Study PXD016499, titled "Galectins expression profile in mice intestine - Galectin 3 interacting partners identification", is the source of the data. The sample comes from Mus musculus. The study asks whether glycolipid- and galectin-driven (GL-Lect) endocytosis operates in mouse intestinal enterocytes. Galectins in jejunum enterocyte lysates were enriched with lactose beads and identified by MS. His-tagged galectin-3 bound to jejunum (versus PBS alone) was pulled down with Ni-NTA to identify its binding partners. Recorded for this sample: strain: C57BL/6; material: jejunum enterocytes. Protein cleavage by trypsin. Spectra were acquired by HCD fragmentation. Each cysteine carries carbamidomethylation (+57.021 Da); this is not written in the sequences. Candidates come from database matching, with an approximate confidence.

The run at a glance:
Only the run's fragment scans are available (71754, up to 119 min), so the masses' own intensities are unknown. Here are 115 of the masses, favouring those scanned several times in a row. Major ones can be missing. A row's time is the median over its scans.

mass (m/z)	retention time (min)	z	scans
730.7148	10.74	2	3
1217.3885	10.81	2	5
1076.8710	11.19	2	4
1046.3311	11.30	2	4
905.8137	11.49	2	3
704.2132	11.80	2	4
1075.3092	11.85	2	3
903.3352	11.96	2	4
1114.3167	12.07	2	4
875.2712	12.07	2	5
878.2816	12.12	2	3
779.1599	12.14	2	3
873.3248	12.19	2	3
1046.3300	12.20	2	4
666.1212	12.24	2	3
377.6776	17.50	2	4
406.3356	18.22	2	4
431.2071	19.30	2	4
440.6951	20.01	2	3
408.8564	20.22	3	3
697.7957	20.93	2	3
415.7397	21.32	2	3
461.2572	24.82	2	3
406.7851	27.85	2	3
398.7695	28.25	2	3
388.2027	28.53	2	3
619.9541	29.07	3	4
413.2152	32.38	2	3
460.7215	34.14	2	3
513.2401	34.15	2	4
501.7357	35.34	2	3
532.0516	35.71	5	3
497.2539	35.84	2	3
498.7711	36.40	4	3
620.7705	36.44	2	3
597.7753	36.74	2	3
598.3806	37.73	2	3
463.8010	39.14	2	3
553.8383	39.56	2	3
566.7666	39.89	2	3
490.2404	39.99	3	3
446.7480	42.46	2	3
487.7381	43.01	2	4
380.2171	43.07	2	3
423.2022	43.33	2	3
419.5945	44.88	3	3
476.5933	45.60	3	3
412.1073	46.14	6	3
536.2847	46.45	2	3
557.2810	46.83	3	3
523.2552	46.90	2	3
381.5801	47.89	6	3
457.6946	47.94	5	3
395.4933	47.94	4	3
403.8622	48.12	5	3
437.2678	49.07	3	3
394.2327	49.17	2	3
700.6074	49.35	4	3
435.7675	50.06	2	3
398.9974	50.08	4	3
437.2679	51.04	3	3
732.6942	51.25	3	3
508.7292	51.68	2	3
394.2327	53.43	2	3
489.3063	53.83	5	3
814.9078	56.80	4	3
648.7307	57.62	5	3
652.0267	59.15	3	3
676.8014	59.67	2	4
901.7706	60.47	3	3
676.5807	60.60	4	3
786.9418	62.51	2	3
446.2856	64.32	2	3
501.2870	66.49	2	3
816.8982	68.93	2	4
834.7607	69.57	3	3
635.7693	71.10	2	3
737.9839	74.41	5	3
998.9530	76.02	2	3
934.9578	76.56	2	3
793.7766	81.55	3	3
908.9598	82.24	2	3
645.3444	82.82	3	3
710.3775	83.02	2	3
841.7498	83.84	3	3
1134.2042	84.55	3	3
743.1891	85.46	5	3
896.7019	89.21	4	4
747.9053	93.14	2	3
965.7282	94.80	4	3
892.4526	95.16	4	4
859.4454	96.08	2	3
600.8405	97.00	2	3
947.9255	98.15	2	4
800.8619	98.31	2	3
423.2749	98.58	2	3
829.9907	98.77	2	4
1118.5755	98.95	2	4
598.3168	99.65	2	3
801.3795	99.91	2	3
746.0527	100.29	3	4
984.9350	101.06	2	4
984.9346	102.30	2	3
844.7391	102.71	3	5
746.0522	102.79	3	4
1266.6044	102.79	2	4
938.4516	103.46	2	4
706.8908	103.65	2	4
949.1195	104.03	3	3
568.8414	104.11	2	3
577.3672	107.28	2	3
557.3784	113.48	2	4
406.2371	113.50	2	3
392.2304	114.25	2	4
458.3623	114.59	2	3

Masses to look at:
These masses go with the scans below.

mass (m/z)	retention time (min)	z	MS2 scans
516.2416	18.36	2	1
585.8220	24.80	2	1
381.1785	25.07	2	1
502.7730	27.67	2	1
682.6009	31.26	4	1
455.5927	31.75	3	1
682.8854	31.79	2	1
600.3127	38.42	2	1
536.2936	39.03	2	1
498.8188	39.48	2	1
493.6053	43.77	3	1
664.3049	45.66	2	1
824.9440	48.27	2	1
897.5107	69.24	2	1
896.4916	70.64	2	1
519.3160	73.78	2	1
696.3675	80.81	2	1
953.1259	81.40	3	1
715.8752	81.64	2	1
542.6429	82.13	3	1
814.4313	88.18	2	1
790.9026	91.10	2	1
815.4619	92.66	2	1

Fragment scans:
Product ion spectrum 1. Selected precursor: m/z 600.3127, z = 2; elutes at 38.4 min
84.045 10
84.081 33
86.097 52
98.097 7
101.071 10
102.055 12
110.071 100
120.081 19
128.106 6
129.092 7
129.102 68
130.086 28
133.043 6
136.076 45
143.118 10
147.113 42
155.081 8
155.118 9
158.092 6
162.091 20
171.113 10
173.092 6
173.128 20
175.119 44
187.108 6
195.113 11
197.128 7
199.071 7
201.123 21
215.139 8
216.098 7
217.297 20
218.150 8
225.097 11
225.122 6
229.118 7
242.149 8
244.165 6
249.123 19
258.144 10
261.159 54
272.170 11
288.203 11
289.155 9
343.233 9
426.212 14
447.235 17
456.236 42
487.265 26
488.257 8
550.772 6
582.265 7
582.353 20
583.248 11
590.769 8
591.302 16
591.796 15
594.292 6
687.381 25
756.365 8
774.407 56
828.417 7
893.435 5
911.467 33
Peak assignments: 175.12 (y1 +R), 487.27 (y5), 687.38 (y7 +SL), 774.41 (y8 +S), 911.47 (y9 +H), 456.24 (y9^2), 289.16 (b2 +[+26.0157]-VY), 426.21 (b3 +H), 158.09 (y1-NH3), 447.24 (y9-H2O^2), 582.27 (b5-H2O), 98.10 (a1), 261.16 (a2), 591.30 (prec-H2O^2), 591.80 (prec-NH3^2), 173.13 (int(SL-CO)), 201.12 (int(SL)), 216.10 (int(ASG)), 225.10 (int(HS)), 86.10 (imm L/I), 110.07 (imm H), 136.08 (imm Y)
Proposed peptide: [+26.0157]-VYHSSLPASGR [likely]

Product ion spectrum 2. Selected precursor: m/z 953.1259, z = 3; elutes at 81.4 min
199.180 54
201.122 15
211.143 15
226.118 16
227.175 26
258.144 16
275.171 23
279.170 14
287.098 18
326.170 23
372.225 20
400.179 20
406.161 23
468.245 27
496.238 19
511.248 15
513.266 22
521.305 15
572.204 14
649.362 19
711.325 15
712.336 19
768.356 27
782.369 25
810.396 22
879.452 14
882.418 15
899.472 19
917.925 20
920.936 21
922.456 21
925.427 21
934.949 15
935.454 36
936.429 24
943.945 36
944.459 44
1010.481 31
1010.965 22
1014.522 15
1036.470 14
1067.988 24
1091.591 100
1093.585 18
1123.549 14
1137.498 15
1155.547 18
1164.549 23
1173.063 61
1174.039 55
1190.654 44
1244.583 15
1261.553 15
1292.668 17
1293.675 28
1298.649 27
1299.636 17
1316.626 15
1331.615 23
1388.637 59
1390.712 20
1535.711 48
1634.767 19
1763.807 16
Peak assignments: 275.17 (y2 +QK), 521.31 (y4 +FV), 649.36 (y5 +Q), 1014.52 (y8 +DHI), 1244.58 (y10 +DD), 1331.62 (y11 +S), 1388.64 (y12 +G), 1535.71 (y13 +F), 768.36 (y13^2), 1634.77 (y14 +V), 1763.81 (y15 +E), 882.42 (y15^2), 917.93 (y16^2 +A), 1010.48 (y18^2 +GQ), 1067.99 (y19^2 +D), 1173.06 (y21^2 +PL), 227.18 (b2 +LL), 513.27 (b5 +DGN), 258.14 (y2-NH3), 1164.55 (y21-NH3^2), 496.24 (b5-NH3), 199.18 (a2), 287.10 (int(DGN)), 326.17 (int(PLD)), 400.18 (int(LDGN)), 511.25 (int(PLDGQ))
Proposed peptide: LLDGNPLDGQAEVFGSDDDHIQFVQK [confident]

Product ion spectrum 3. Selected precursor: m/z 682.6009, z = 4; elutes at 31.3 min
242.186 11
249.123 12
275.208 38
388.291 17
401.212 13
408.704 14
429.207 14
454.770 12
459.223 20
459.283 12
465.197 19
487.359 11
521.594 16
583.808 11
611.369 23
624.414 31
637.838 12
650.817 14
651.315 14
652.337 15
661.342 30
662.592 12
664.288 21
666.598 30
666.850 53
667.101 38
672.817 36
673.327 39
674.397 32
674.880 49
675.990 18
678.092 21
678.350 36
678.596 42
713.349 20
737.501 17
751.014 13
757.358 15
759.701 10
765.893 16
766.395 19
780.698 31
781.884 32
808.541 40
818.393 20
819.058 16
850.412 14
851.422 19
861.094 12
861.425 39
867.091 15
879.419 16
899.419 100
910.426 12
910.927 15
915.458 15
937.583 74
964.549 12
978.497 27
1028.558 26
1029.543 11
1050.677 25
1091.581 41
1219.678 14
Peak assignments: 275.21 (y2 +KK), 388.29 (y3 +L), 454.77 (y8^2), 713.35 (y12^2), 781.88 (y13^2 +H), 521.59 (y13^3), 850.41 (y14^2 +H), 459.22 (b4), 408.70 (b7^2 +PLM[+15.9949]), 915.46 (b8 +V), 1028.56 (b9 +I), 765.89 (b13^2), 910.43 (b15^2 +EC), 780.70 (b20^3), 818.39 (b21^3 +L), 861.09 (b22^3 +K), 652.34 (b6-NH3), 964.55 (b9-CH4SO), 666.60 (prec-CH4SO^4), 678.09 (prec-H2O^4), 678.35 (prec-NH3^4), 666.85 (prec-CH4SO^4 13C), 667.10 (prec-CH4SO^4 13C2), 678.60 (prec-NH3^4 13C), 766.40 (b13^2 13C), 910.93 (b15^2 13C)
Proposed peptide: TSNRPLM[+15.9949]VIHHLDECPHSQALKK [confident]
Likely also present: GSGNLEAIHVIKK, 2+, precursor 683.40. Ions: 429.21 (b5), 487.36 (y4), 624.41 (y5), 737.50 (y6), 808.54 (y7), 937.58 (y8), 978.50 (b10), 1091.58 (b11), 1219.68 (b12)

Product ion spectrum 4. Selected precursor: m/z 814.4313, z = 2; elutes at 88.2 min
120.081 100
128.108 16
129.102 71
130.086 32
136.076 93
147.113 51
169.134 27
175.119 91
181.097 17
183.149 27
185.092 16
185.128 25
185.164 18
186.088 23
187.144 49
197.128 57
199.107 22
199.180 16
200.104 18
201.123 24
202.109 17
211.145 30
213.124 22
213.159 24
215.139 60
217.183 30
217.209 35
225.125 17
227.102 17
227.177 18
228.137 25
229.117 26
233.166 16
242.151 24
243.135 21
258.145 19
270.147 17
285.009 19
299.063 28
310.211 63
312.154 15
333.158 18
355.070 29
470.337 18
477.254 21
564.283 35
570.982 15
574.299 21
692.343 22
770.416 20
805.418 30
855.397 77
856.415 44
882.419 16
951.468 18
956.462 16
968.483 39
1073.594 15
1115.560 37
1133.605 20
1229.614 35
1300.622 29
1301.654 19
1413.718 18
Peak assignments: 147.11 (y1 +K), 477.25 (y4 +MAQ), 564.28 (y5 +S), 692.34 (y6 +Q), 855.40 (y7 +Y), 968.48 (y8 +I), 1115.56 (y9 +F), 1229.61 (y10 +N), 1300.62 (y11 +A), 1413.72 (y12 +L), 215.14 (b2 +LT), 129.10 (y1-H2O), 130.09 (y1-NH3), 258.15 (y2-NH3), 951.47 (y8-NH3), 197.13 (b2-H2O), 310.21 (b3-H2O), 1133.61 (b10-H2O), 187.14 (a2), 805.42 (prec-H2O^2), 185.13 (int(LA)), 186.09 (int(AN)), 200.10 (int(AQ)), 333.16 (int(ANF)), 120.08 (imm F), 136.08 (imm Y)
Proposed peptide: LTLANFIYQSMAQK [confident]

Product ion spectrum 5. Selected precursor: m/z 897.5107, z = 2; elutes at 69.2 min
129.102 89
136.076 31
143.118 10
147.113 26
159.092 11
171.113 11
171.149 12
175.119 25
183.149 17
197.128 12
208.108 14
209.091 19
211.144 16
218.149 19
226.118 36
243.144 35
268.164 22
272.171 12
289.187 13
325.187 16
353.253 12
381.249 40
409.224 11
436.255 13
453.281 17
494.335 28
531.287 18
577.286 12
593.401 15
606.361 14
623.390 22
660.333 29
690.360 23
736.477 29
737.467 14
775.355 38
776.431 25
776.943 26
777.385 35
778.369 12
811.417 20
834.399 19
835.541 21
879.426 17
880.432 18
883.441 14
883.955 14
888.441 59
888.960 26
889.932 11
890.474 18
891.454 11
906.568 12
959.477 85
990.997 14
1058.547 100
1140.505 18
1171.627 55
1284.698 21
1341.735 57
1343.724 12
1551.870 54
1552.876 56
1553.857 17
Peak assignments: 147.11 (y1 +K), 218.15 (y2 +A), 289.19 (y3 +A), 531.29 (y5 +NQ), 660.33 (y6 +E), 775.36 (y7 +D), 888.44 (y8 +L), 959.48 (y9 +A), 1058.55 (y10 +V), 1171.63 (y11 +I), 1341.74 (y13 +GL), 1551.87 (y15 +PL), 243.14 (b2 +KN), 453.28 (b4 +PL), 623.39 (b6 +GL), 736.48 (b7 +I), 835.54 (b8 +V), 906.57 (b9 +A), 129.10 (y1-H2O), 226.12 (b2-NH3), 436.26 (b4-NH3), 606.36 (b6-NH3), 143.12 (int(LG-CO)), 171.11 (int(LG)), 183.15 (int(PL-CO)), 211.14 (int(PL)), 268.16 (int(PLG)), 325.19 (int(NPL)), 381.25 (int(PLGL)), 494.34 (int(PLGLI)), 593.40 (int(PLGLIV)), 1552.88 (y15 13C)
Proposed peptide: KNPLGLIVALDENQAAK [confident]

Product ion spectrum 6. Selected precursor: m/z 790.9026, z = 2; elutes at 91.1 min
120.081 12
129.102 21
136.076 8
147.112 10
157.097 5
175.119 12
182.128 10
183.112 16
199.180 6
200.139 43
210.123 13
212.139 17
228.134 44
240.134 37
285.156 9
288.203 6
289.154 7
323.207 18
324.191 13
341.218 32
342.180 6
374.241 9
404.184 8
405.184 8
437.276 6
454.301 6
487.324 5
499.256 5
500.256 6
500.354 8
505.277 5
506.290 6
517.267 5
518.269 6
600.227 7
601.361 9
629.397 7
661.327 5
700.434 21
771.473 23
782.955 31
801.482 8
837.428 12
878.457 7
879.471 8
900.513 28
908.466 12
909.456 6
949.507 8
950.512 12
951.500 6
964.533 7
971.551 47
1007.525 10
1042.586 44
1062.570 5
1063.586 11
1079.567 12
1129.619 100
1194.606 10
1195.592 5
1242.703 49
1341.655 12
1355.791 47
Peak assignments: 147.11 (y1 +K), 374.24 (y4 +GGL), 487.32 (y5 +L), 601.36 (y6 +N), 700.43 (y7 +V), 801.48 (y8 +T), 964.53 (y9 +Y), 1079.57 (y10 +D), 1194.61 (y11 +D), 1341.66 (y12 +F), 240.13 (b2 +[+26.0157]-VN), 129.10 (y1-H2O), 600.23 (b5-NH3), 212.14 (a2), 120.08 (imm F), 136.08 (imm Y)
Proposed peptide: [+26.0157]-VNFDDYTVNLGGLK [likely]

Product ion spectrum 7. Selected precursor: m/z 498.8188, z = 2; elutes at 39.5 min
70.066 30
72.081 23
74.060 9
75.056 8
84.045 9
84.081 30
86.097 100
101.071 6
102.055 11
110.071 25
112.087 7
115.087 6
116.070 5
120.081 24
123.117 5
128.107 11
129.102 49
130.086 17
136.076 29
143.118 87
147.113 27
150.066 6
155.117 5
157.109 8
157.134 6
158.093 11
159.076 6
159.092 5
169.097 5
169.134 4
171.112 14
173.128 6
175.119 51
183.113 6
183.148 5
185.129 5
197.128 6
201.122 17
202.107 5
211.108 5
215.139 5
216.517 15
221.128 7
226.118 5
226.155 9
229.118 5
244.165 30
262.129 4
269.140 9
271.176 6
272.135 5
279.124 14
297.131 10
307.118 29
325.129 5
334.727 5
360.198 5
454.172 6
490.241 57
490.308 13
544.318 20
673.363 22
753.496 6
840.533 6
Peak assignments: 175.12 (y1 +R), 753.50 (y7), 840.53 (y8 +S), 157.11 (y1-H2O), 158.09 (y1-NH3), 271.18 (y2-NH3), 490.31 (prec-NH3^2), 70.07 (imm P), 86.10 (imm L/I), 112.09 (imm R-NH3)
Proposed peptide: RSPALIALR [probable]

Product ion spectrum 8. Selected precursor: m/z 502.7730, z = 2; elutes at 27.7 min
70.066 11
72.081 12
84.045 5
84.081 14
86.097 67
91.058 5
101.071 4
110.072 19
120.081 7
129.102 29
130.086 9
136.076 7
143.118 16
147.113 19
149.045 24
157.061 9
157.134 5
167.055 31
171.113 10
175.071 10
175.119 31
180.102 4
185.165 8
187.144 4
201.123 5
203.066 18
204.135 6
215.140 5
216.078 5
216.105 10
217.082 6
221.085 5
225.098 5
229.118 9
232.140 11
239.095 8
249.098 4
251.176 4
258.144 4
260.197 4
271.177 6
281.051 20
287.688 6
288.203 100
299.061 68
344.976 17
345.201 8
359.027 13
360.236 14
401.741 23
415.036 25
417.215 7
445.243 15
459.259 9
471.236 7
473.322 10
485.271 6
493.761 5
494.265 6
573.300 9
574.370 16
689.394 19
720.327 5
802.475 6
Peak assignments: 175.12 (y1 +R), 232.14 (y2 +G), 360.24 (y3 +K), 473.32 (y4 +L), 574.37 (y5 +T), 287.69 (y5^2), 689.39 (y6 +D), 345.20 (y6^2), 802.48 (y7 +L), 401.74 (y7^2), 459.26 (y8^2 +D), 203.07 (b2 +SD), 175.07 (a2), 493.76 (prec-H2O^2), 494.27 (prec-NH3^2), 84.08 (imm K-NH3), 86.10 (imm L/I)
Proposed peptide: SDLDTLKGR [confident]

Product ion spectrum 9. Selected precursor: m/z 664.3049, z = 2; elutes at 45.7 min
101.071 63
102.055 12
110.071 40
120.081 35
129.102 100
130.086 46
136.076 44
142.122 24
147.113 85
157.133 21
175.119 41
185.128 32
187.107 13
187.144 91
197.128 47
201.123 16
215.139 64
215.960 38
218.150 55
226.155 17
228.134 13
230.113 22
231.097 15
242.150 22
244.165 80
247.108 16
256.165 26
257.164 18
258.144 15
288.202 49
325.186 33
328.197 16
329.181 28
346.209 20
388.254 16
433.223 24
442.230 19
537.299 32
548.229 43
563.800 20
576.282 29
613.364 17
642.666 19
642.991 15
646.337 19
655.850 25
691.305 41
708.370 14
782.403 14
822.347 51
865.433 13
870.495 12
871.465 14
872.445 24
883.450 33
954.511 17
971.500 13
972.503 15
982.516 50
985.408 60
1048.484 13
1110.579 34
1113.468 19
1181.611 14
Peak assignments: 147.11 (y1 +K), 244.17 (y2 +P), 576.28 (y6), 691.31 (y7 +D), 822.35 (y8 +M), 985.41 (y9 +Y), 1113.47 (y10 +Q), 215.14 (b2 +LT), 129.10 (y1-H2O), 130.09 (y1-NH3), 226.16 (y2-H2O), 548.23 (y10-H2O^2), 197.13 (b2-H2O), 325.19 (b3-H2O), 187.14 (a2), 101.07 (imm Q), 136.08 (imm Y)
Proposed peptide: LTQYMDGSGMPK [confident]

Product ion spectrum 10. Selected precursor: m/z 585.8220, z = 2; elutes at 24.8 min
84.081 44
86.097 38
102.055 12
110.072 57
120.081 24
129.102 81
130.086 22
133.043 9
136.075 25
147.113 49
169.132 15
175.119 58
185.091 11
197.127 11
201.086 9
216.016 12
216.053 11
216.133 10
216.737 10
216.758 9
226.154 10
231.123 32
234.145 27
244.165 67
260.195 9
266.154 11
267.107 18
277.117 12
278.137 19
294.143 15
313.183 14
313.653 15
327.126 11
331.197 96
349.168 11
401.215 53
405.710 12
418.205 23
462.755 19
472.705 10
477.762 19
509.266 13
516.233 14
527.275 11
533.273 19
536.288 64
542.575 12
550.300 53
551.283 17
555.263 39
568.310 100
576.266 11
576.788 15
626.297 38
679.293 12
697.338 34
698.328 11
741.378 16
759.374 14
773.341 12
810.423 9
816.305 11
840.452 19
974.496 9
Peak assignments: 147.11 (y1 +K), 234.15 (y2 +S), 331.20 (y3 +P), 759.37 (y7), 974.50 (y9 +SK), 536.29 (y10^2 +P), 197.13 (b2 +VP), 527.28 (b5 +SKD), 840.45 (b8 +VVD), 129.10 (y1-H2O), 130.09 (y1-NH3), 216.13 (y2-H2O), 313.18 (y3-H2O), 741.38 (y7-H2O), 266.15 (b3-H2O), 509.27 (b5-H2O), 169.13 (a2), 84.08 (imm K-NH3)
Proposed peptide: VPSKDVVDPSK [confident]

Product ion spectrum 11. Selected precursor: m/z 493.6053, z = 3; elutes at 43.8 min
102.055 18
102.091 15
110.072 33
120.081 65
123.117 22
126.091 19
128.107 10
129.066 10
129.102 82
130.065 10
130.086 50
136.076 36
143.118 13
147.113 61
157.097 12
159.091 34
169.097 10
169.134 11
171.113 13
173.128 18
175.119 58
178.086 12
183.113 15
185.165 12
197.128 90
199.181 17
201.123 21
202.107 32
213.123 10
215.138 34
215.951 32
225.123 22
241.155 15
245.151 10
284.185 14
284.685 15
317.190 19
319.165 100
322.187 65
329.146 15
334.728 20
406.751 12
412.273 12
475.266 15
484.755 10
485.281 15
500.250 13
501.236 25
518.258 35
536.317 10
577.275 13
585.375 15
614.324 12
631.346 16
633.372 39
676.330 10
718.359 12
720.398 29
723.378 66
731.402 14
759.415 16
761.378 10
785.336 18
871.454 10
Peak assignments: 147.11 (y1 +K), 536.32 (y4 +NKF), 633.37 (y5 +P), 317.19 (y5^2), 720.40 (y6 +S), 171.11 (b1 +[+42.0106]-K), 518.26 (b4 +FAE), 631.35 (b5 +L), 129.10 (y1-H2O), 130.09 (y1-NH3), 500.25 (b4-H2O), 501.24 (b4-NH3), 614.32 (b5-NH3), 143.12 (a1), 102.06 (imm E), 120.08 (imm F)
Proposed peptide: [+42.0106]-KFAELQSPNKFK [probable]

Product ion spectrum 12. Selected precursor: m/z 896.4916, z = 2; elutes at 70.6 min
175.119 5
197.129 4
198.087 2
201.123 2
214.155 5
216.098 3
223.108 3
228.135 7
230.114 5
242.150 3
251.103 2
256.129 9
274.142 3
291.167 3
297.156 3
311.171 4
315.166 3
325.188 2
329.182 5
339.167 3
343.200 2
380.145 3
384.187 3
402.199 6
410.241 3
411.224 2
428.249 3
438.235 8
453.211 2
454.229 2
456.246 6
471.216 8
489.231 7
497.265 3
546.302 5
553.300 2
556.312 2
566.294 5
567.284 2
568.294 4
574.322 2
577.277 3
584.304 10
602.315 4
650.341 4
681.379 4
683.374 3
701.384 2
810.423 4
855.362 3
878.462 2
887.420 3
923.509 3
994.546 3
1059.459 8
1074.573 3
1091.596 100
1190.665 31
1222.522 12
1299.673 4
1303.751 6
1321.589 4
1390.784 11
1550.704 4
Peak assignments: 175.12 (y1 +R), 568.29 (y5), 681.38 (y6 +I), 810.42 (y7 +E), 923.51 (y8 +L), 994.55 (y9 +A), 1091.60 (y10 +P), 546.30 (y10^2), 1190.67 (y11 +V), 1303.75 (y12 +I), 1390.78 (y13 +S), 274.14 (b3 +SSV), 402.20 (b4 +Q), 489.23 (b5 +S), 602.32 (b6 +I), 701.38 (b7 +V), 1074.57 (y10-NH3), 256.13 (b3-H2O), 384.19 (b4-H2O), 471.22 (b5-H2O), 584.30 (b6-H2O), 683.37 (b7-H2O), 574.32 (a6), 197.13 (int(VP)), 198.09 (int(QS-H2O)), 201.12 (int(SI)), 216.10 (int(QS)), 228.14 (int(VQ)), 297.16 (int(SVQ-H2O)), 311.17 (int(QSI-H2O)), 315.17 (int(SVQ)), 329.18 (int(QSI)), 411.22 (int(PALE)), 428.25 (int(VQSI))
Proposed peptide: SSVQSIVPALEIANAHR [confident]

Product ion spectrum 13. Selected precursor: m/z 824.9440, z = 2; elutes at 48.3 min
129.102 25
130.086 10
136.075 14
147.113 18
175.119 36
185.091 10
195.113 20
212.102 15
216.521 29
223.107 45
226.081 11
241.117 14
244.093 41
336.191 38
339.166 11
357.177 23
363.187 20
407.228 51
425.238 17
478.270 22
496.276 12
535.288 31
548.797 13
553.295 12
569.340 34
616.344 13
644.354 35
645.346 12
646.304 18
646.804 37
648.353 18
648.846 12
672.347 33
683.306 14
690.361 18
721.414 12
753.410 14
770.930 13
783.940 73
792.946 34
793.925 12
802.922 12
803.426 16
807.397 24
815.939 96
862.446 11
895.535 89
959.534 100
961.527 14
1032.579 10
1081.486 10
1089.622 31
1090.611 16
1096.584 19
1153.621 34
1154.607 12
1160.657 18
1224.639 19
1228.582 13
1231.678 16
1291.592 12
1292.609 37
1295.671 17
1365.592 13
Peak assignments: 175.12 (y1 +R), 959.53 (y8), 1096.58 (y9 +H), 548.80 (y9^2), 1153.62 (y10 +G), 1224.64 (y11 +A), 1295.67 (y12 +A), 648.35 (y12^2), 753.41 (y14^2 +PI), 241.12 (b2 +[+42.0106]-TP), 425.24 (b4 +IA), 496.28 (b5 +A), 553.30 (b6 +G), 690.36 (b7 +H), 895.54 (y8-CH4SO), 1160.66 (y11-CH4SO), 616.34 (y12-CH4SO^2), 721.41 (y14-CH4SO^2), 223.11 (b2-H2O), 336.19 (b3-H2O), 407.23 (b4-H2O), 478.27 (b5-H2O), 535.29 (b6-H2O), 672.35 (b7-H2O), 792.95 (prec-CH4SO^2), 815.94 (prec-H2O^2), 185.09 (int(PS))
Proposed peptide: [+42.0106]-TPIAAGHPSM[+15.9949]NLLLR [likely]

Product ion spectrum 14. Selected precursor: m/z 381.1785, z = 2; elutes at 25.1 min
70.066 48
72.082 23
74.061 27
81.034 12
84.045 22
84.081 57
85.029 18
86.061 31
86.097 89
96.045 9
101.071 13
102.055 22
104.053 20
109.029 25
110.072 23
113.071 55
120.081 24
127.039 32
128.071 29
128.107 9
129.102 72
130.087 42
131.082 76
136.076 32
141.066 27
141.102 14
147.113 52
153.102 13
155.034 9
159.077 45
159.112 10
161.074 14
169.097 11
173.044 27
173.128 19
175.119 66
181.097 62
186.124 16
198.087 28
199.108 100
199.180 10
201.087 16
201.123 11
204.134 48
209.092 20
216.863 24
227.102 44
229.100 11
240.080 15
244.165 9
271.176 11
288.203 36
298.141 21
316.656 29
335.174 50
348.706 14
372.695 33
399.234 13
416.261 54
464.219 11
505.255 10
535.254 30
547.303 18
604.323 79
Peak assignments: 147.11 (y1 +K), 204.13 (y2 +G), 335.17 (y3 +M), 464.22 (y4 +E), 535.25 (y5 +A), 227.10 (b2 +[+26.0157]-EA), 298.14 (b3 +A), 129.10 (y1-H2O), 130.09 (y1-NH3), 186.12 (y2-H2O), 209.09 (b2-H2O), 128.07 (a1), 199.11 (a2), 84.05 (imm E-H2O), 84.08 (imm K-NH3), 102.06 (imm E), 104.05 (imm M)
Proposed peptide: [+26.0157]-EAAEMGK [probable]

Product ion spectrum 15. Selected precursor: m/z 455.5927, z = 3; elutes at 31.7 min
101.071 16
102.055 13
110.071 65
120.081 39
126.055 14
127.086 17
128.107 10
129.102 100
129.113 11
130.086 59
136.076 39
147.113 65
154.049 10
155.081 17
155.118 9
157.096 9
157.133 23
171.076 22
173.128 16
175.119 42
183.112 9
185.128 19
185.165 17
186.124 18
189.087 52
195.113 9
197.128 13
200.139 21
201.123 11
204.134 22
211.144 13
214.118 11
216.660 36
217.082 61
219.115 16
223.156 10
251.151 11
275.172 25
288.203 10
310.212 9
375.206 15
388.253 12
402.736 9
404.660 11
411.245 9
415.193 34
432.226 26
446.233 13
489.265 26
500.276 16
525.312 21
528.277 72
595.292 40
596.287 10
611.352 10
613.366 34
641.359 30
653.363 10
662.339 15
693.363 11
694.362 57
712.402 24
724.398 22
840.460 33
Peak assignments: 147.11 (y1 +K), 204.13 (y2 +G), 275.17 (y3 +A), 388.25 (y4 +L), 525.31 (y5 +H), 653.36 (y6 +Q), 724.40 (y7 +A), 415.19 (b3 +REE), 528.28 (b4 +L), 641.36 (b5 +L), 712.40 (b6 +A), 840.46 (b7 +Q), 489.27 (b8^2 +H), 129.10 (y1-H2O), 130.09 (y1-NH3), 186.12 (y2-H2O), 129.11 (a1), 613.37 (a5), 101.07 (imm Q), 102.06 (imm E), 110.07 (imm H)
Proposed peptide: REELLAQHLAGK [confident]

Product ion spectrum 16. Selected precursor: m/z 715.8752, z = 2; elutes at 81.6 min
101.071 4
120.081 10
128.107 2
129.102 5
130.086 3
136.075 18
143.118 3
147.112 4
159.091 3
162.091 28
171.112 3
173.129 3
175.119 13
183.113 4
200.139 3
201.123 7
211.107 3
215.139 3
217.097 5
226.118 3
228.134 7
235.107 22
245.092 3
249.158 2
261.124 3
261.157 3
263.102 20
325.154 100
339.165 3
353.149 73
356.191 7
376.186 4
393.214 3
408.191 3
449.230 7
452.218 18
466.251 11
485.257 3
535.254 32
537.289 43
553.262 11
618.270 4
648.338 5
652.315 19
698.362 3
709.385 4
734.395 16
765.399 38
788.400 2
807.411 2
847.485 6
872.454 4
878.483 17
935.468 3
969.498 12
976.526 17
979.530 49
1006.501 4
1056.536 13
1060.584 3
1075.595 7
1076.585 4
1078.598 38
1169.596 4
Peak assignments: 175.12 (y1 +R), 466.25 (y4 +PGH), 537.29 (y5 +A), 652.32 (y6 +D), 765.40 (y7 +I), 878.48 (y8 +I), 979.53 (y9 +T), 1078.60 (y10 +V), 353.15 (b2 +[+26.0157]-YY), 452.22 (b3 +V), 553.26 (b4 +T), 449.23 (y4-NH3), 1060.58 (y10-H2O), 535.25 (b4-H2O), 648.34 (b5-H2O), 162.09 (a1), 325.15 (a2), 173.13 (int(VT-CO)), 183.11 (int(VT-H2O)), 201.12 (int(VT)), 215.14 (int(TI)), 226.12 (int(APG)), 136.08 (imm Y)
Proposed peptide: [+26.0157]-YYVTIIDAPGHR [likely]

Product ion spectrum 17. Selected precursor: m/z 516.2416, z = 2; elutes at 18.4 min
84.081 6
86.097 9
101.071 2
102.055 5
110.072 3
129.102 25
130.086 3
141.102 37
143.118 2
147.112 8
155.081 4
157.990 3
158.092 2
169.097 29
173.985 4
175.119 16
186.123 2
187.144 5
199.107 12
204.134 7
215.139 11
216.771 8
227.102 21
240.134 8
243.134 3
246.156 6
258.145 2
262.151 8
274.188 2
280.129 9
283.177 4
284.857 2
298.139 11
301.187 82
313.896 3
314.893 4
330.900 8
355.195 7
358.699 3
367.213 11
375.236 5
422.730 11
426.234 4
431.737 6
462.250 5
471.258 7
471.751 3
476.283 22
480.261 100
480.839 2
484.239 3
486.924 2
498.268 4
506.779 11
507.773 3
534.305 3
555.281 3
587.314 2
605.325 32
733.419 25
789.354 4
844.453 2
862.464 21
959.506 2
Peak assignments: 175.12 (y1 +R), 246.16 (y2 +A), 789.35 (y7), 243.13 (b2 +LE), 158.09 (y1-NH3), 215.14 (a2), 86.10 (imm L/I), 101.07 (imm Q), 102.06 (imm E)
Proposed peptide: LEQANDDAR [possible]

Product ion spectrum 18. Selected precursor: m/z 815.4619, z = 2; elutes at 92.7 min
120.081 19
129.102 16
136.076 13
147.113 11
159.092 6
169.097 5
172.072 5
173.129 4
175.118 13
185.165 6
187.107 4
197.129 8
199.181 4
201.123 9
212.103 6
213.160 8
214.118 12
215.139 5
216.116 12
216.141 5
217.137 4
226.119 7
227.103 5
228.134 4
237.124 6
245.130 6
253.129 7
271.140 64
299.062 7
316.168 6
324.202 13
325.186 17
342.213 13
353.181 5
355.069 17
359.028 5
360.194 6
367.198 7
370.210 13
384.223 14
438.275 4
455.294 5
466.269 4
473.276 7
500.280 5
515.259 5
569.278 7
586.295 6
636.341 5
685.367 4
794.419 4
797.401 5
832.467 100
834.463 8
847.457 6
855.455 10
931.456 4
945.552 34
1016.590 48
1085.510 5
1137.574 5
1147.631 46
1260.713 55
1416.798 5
Peak assignments: 175.12 (y1 +R), 360.19 (y4 +AGG), 473.28 (y5 +L), 636.34 (y6 +Y), 832.47 (y8 +PV), 945.55 (y9 +L), 1016.59 (y10 +A), 1147.63 (y11 +M), 1260.71 (y12 +L), 1416.80 (y14 +GV), 214.12 (b2 +VN), 271.14 (b3 +G), 370.21 (b4 +V), 685.37 (b7 +LMA), 500.28 (y10-NH3^2), 253.13 (b3-H2O), 353.18 (b4-NH3), 466.27 (b5-NH3), 342.21 (a4), 172.07 (int(NG)), 185.17 (int(VL-CO)), 197.13 (int(PV)), 213.16 (int(VL)), 217.14 (int(LM-CO)), 245.13 (int(LM)), 316.17 (int(LMA)), 384.22 (int(NGVL)), 136.08 (imm Y)
Proposed peptide: VNGVLMALPVYLAGGR [confident]

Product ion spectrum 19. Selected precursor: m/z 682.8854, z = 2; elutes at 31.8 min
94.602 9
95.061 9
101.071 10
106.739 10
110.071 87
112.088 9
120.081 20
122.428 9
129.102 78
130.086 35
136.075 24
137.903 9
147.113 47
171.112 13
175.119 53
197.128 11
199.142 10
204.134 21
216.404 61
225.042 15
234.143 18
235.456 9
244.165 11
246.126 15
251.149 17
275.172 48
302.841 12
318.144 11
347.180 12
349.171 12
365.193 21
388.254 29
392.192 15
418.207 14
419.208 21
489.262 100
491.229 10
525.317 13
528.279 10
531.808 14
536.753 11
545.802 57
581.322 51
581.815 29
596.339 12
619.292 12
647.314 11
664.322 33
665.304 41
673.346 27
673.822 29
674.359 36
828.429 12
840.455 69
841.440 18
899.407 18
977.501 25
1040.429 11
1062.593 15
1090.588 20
The same neutral mass as scan 15, in a different charge state and at about the same time. Shared peaks include that scan's b4, b7, b8^2, y1, y2, y3, y4 and y5.
Peak assignments: 147.11 (y1 +K), 204.13 (y2 +G), 275.17 (y3 +A), 388.25 (y4 +L), 525.32 (y5 +H), 528.28 (b4), 840.46 (b7 +LAQ), 489.26 (b8^2 +H), 1090.59 (b9 +L), 545.80 (b9^2), 581.32 (b10^2 +A), 129.10 (y1-H2O), 130.09 (y1-NH3), 1062.59 (y10-NH3), 251.15 (int(HL)), 101.07 (imm Q), 110.07 (imm H), 112.09 (imm R-NH3)
Proposed peptide: REELLAQHLAGK [confident]

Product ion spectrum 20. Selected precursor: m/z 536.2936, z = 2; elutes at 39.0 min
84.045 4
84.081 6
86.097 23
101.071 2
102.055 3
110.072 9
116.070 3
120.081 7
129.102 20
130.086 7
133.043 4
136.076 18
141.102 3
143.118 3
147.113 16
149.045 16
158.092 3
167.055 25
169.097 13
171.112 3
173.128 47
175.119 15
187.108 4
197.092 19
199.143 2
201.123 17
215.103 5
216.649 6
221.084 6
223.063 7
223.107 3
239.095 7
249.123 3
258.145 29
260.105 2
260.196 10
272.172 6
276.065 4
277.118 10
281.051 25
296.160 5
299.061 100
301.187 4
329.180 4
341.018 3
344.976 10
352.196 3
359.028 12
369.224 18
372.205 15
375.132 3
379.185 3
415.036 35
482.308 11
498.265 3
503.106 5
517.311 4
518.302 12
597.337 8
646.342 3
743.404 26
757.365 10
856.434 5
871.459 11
Peak assignments: 175.12 (y1 +R), 517.31 (y4 +TLQ), 743.40 (y6 +PE), 372.21 (y6^2), 871.46 (y8 +GA), 201.12 (b2 +SL), 258.15 (b3 +G), 329.18 (b4 +A), 158.09 (y1-NH3), 173.13 (a2), 301.19 (a4), 84.05 (imm E-H2O), 86.10 (imm L/I), 101.07 (imm Q), 102.06 (imm E)
Proposed peptide: SLGAPETLQR [confident]

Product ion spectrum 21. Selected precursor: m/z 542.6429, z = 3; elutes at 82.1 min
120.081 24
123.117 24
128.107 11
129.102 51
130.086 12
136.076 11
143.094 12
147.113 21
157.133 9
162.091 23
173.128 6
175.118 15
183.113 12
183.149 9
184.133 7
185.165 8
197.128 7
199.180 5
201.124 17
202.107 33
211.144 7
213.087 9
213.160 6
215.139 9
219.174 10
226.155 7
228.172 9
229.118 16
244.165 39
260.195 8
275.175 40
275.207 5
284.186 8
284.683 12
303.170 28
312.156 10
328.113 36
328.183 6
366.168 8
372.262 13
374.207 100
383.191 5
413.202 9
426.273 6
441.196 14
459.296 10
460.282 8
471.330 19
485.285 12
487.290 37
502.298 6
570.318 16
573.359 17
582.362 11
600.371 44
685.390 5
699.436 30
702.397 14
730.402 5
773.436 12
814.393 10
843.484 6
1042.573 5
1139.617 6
Peak assignments: 147.11 (y1 +K), 244.17 (y2 +P), 372.26 (y3 +K), 471.33 (y4 +V), 600.37 (y5 +E), 699.44 (y6 +V), 1042.57 (y9 +DDL), 570.32 (y10^2 +P), 303.17 (b2 +[+26.0157]-IY), 374.21 (b3 +A), 487.29 (b4 +L), 814.39 (b7 +PDD), 129.10 (y1-H2O), 130.09 (y1-NH3), 226.16 (y2-H2O), 582.36 (y5-H2O), 275.18 (a2), 459.30 (a4), 183.15 (int(LP-CO)), 185.17 (int(LV-CO)), 201.12 (int(DL-CO)), 211.14 (int(LP)), 213.09 (int(PD)), 213.16 (int(LV)), 228.17 (int(VK)), 229.12 (int(DL)), 328.11 (int(PDD)), 328.18 (int(DLV)), 441.20 (int(LPDD)), 136.08 (imm Y)
Proposed peptide: [+26.0157]-IYALPDDLVEVKPK [probable]

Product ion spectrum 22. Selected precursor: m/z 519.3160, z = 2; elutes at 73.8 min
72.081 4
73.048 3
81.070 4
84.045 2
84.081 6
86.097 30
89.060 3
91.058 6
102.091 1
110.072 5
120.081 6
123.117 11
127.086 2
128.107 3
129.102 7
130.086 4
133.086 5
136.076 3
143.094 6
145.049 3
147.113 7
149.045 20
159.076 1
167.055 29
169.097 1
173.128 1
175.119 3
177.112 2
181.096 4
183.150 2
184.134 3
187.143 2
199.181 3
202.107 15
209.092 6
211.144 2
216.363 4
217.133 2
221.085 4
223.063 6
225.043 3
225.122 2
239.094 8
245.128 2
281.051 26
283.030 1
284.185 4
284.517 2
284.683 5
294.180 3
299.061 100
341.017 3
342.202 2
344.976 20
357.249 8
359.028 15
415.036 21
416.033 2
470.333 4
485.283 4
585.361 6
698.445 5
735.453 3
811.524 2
Peak assignments: 147.11 (y1 +K), 357.25 (y3 +PL), 470.33 (y4 +L), 585.36 (y5 +D), 698.45 (y6 +L), 811.52 (y7 +I), 129.10 (y1-H2O), 130.09 (y1-NH3), 209.09 (b2-H2O), 84.05 (imm E-H2O), 84.08 (imm K-NH3), 86.10 (imm L/I)
Proposed peptide: EPILDLPLK [confident]

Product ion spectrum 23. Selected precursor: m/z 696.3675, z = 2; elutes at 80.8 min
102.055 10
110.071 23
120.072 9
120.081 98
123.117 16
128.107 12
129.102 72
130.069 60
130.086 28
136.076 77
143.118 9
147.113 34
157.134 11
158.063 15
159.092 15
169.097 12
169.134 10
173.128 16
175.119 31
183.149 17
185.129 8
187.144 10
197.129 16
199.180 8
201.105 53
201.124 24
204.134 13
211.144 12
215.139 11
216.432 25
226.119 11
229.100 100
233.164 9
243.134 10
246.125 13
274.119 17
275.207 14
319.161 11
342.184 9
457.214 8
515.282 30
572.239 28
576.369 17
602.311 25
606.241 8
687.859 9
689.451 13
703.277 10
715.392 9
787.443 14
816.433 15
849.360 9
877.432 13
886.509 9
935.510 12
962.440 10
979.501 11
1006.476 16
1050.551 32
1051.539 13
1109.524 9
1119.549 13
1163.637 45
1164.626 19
Peak assignments: 147.11 (y1 +K), 275.21 (y2 +K), 576.37 (y5 +STL), 689.45 (y6 +I), 935.51 (y8 +DM), 1050.55 (y9 +D), 1163.64 (y10 +L), 158.06 (b1 +[+26.0157]-M), 229.10 (b2 +A), 342.18 (b3 +L), 457.21 (b4 +D), 572.24 (b5 +D), 703.28 (b6 +M), 129.10 (y1-H2O), 130.09 (y1-NH3), 130.07 (a1), 201.11 (a2), 687.86 (prec-NH3^2)
Proposed peptide: [+26.0157]-MALDDMISTLKK [probable]

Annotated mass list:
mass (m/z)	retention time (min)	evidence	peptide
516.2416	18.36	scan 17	LEQANDDAR (uncertain)
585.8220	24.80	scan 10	VPSKDVVDPSK
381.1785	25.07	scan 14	[+26.0157]-EAAEMGK
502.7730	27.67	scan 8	SDLDTLKGR
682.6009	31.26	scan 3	TSNRPLM[+15.9949]VIHHLDECPHSQALKK
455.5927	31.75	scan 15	REELLAQHLAGK
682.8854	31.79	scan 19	REELLAQHLAGK
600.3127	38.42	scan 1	[+26.0157]-VYHSSLPASGR (uncertain)
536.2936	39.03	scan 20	SLGAPETLQR
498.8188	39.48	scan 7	RSPALIALR
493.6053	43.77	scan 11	[+42.0106]-KFAELQSPNKFK
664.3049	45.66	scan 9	LTQYMDGSGMPK
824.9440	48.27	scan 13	[+42.0106]-TPIAAGHPSM[+15.9949]NLLLR (uncertain)
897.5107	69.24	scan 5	KNPLGLIVALDENQAAK
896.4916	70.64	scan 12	SSVQSIVPALEIANAHR
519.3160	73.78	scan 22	EPILDLPLK
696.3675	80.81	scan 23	[+26.0157]-MALDDMISTLKK
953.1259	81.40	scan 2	LLDGNPLDGQAEVFGSDDDHIQFVQK
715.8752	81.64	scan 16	[+26.0157]-YYVTIIDAPGHR (uncertain)
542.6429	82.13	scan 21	[+26.0157]-IYALPDDLVEVKPK
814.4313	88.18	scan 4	LTLANFIYQSMAQK
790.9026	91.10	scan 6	[+26.0157]-VNFDDYTVNLGGLK (uncertain)
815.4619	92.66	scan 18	VNGVLMALPVYLAGGR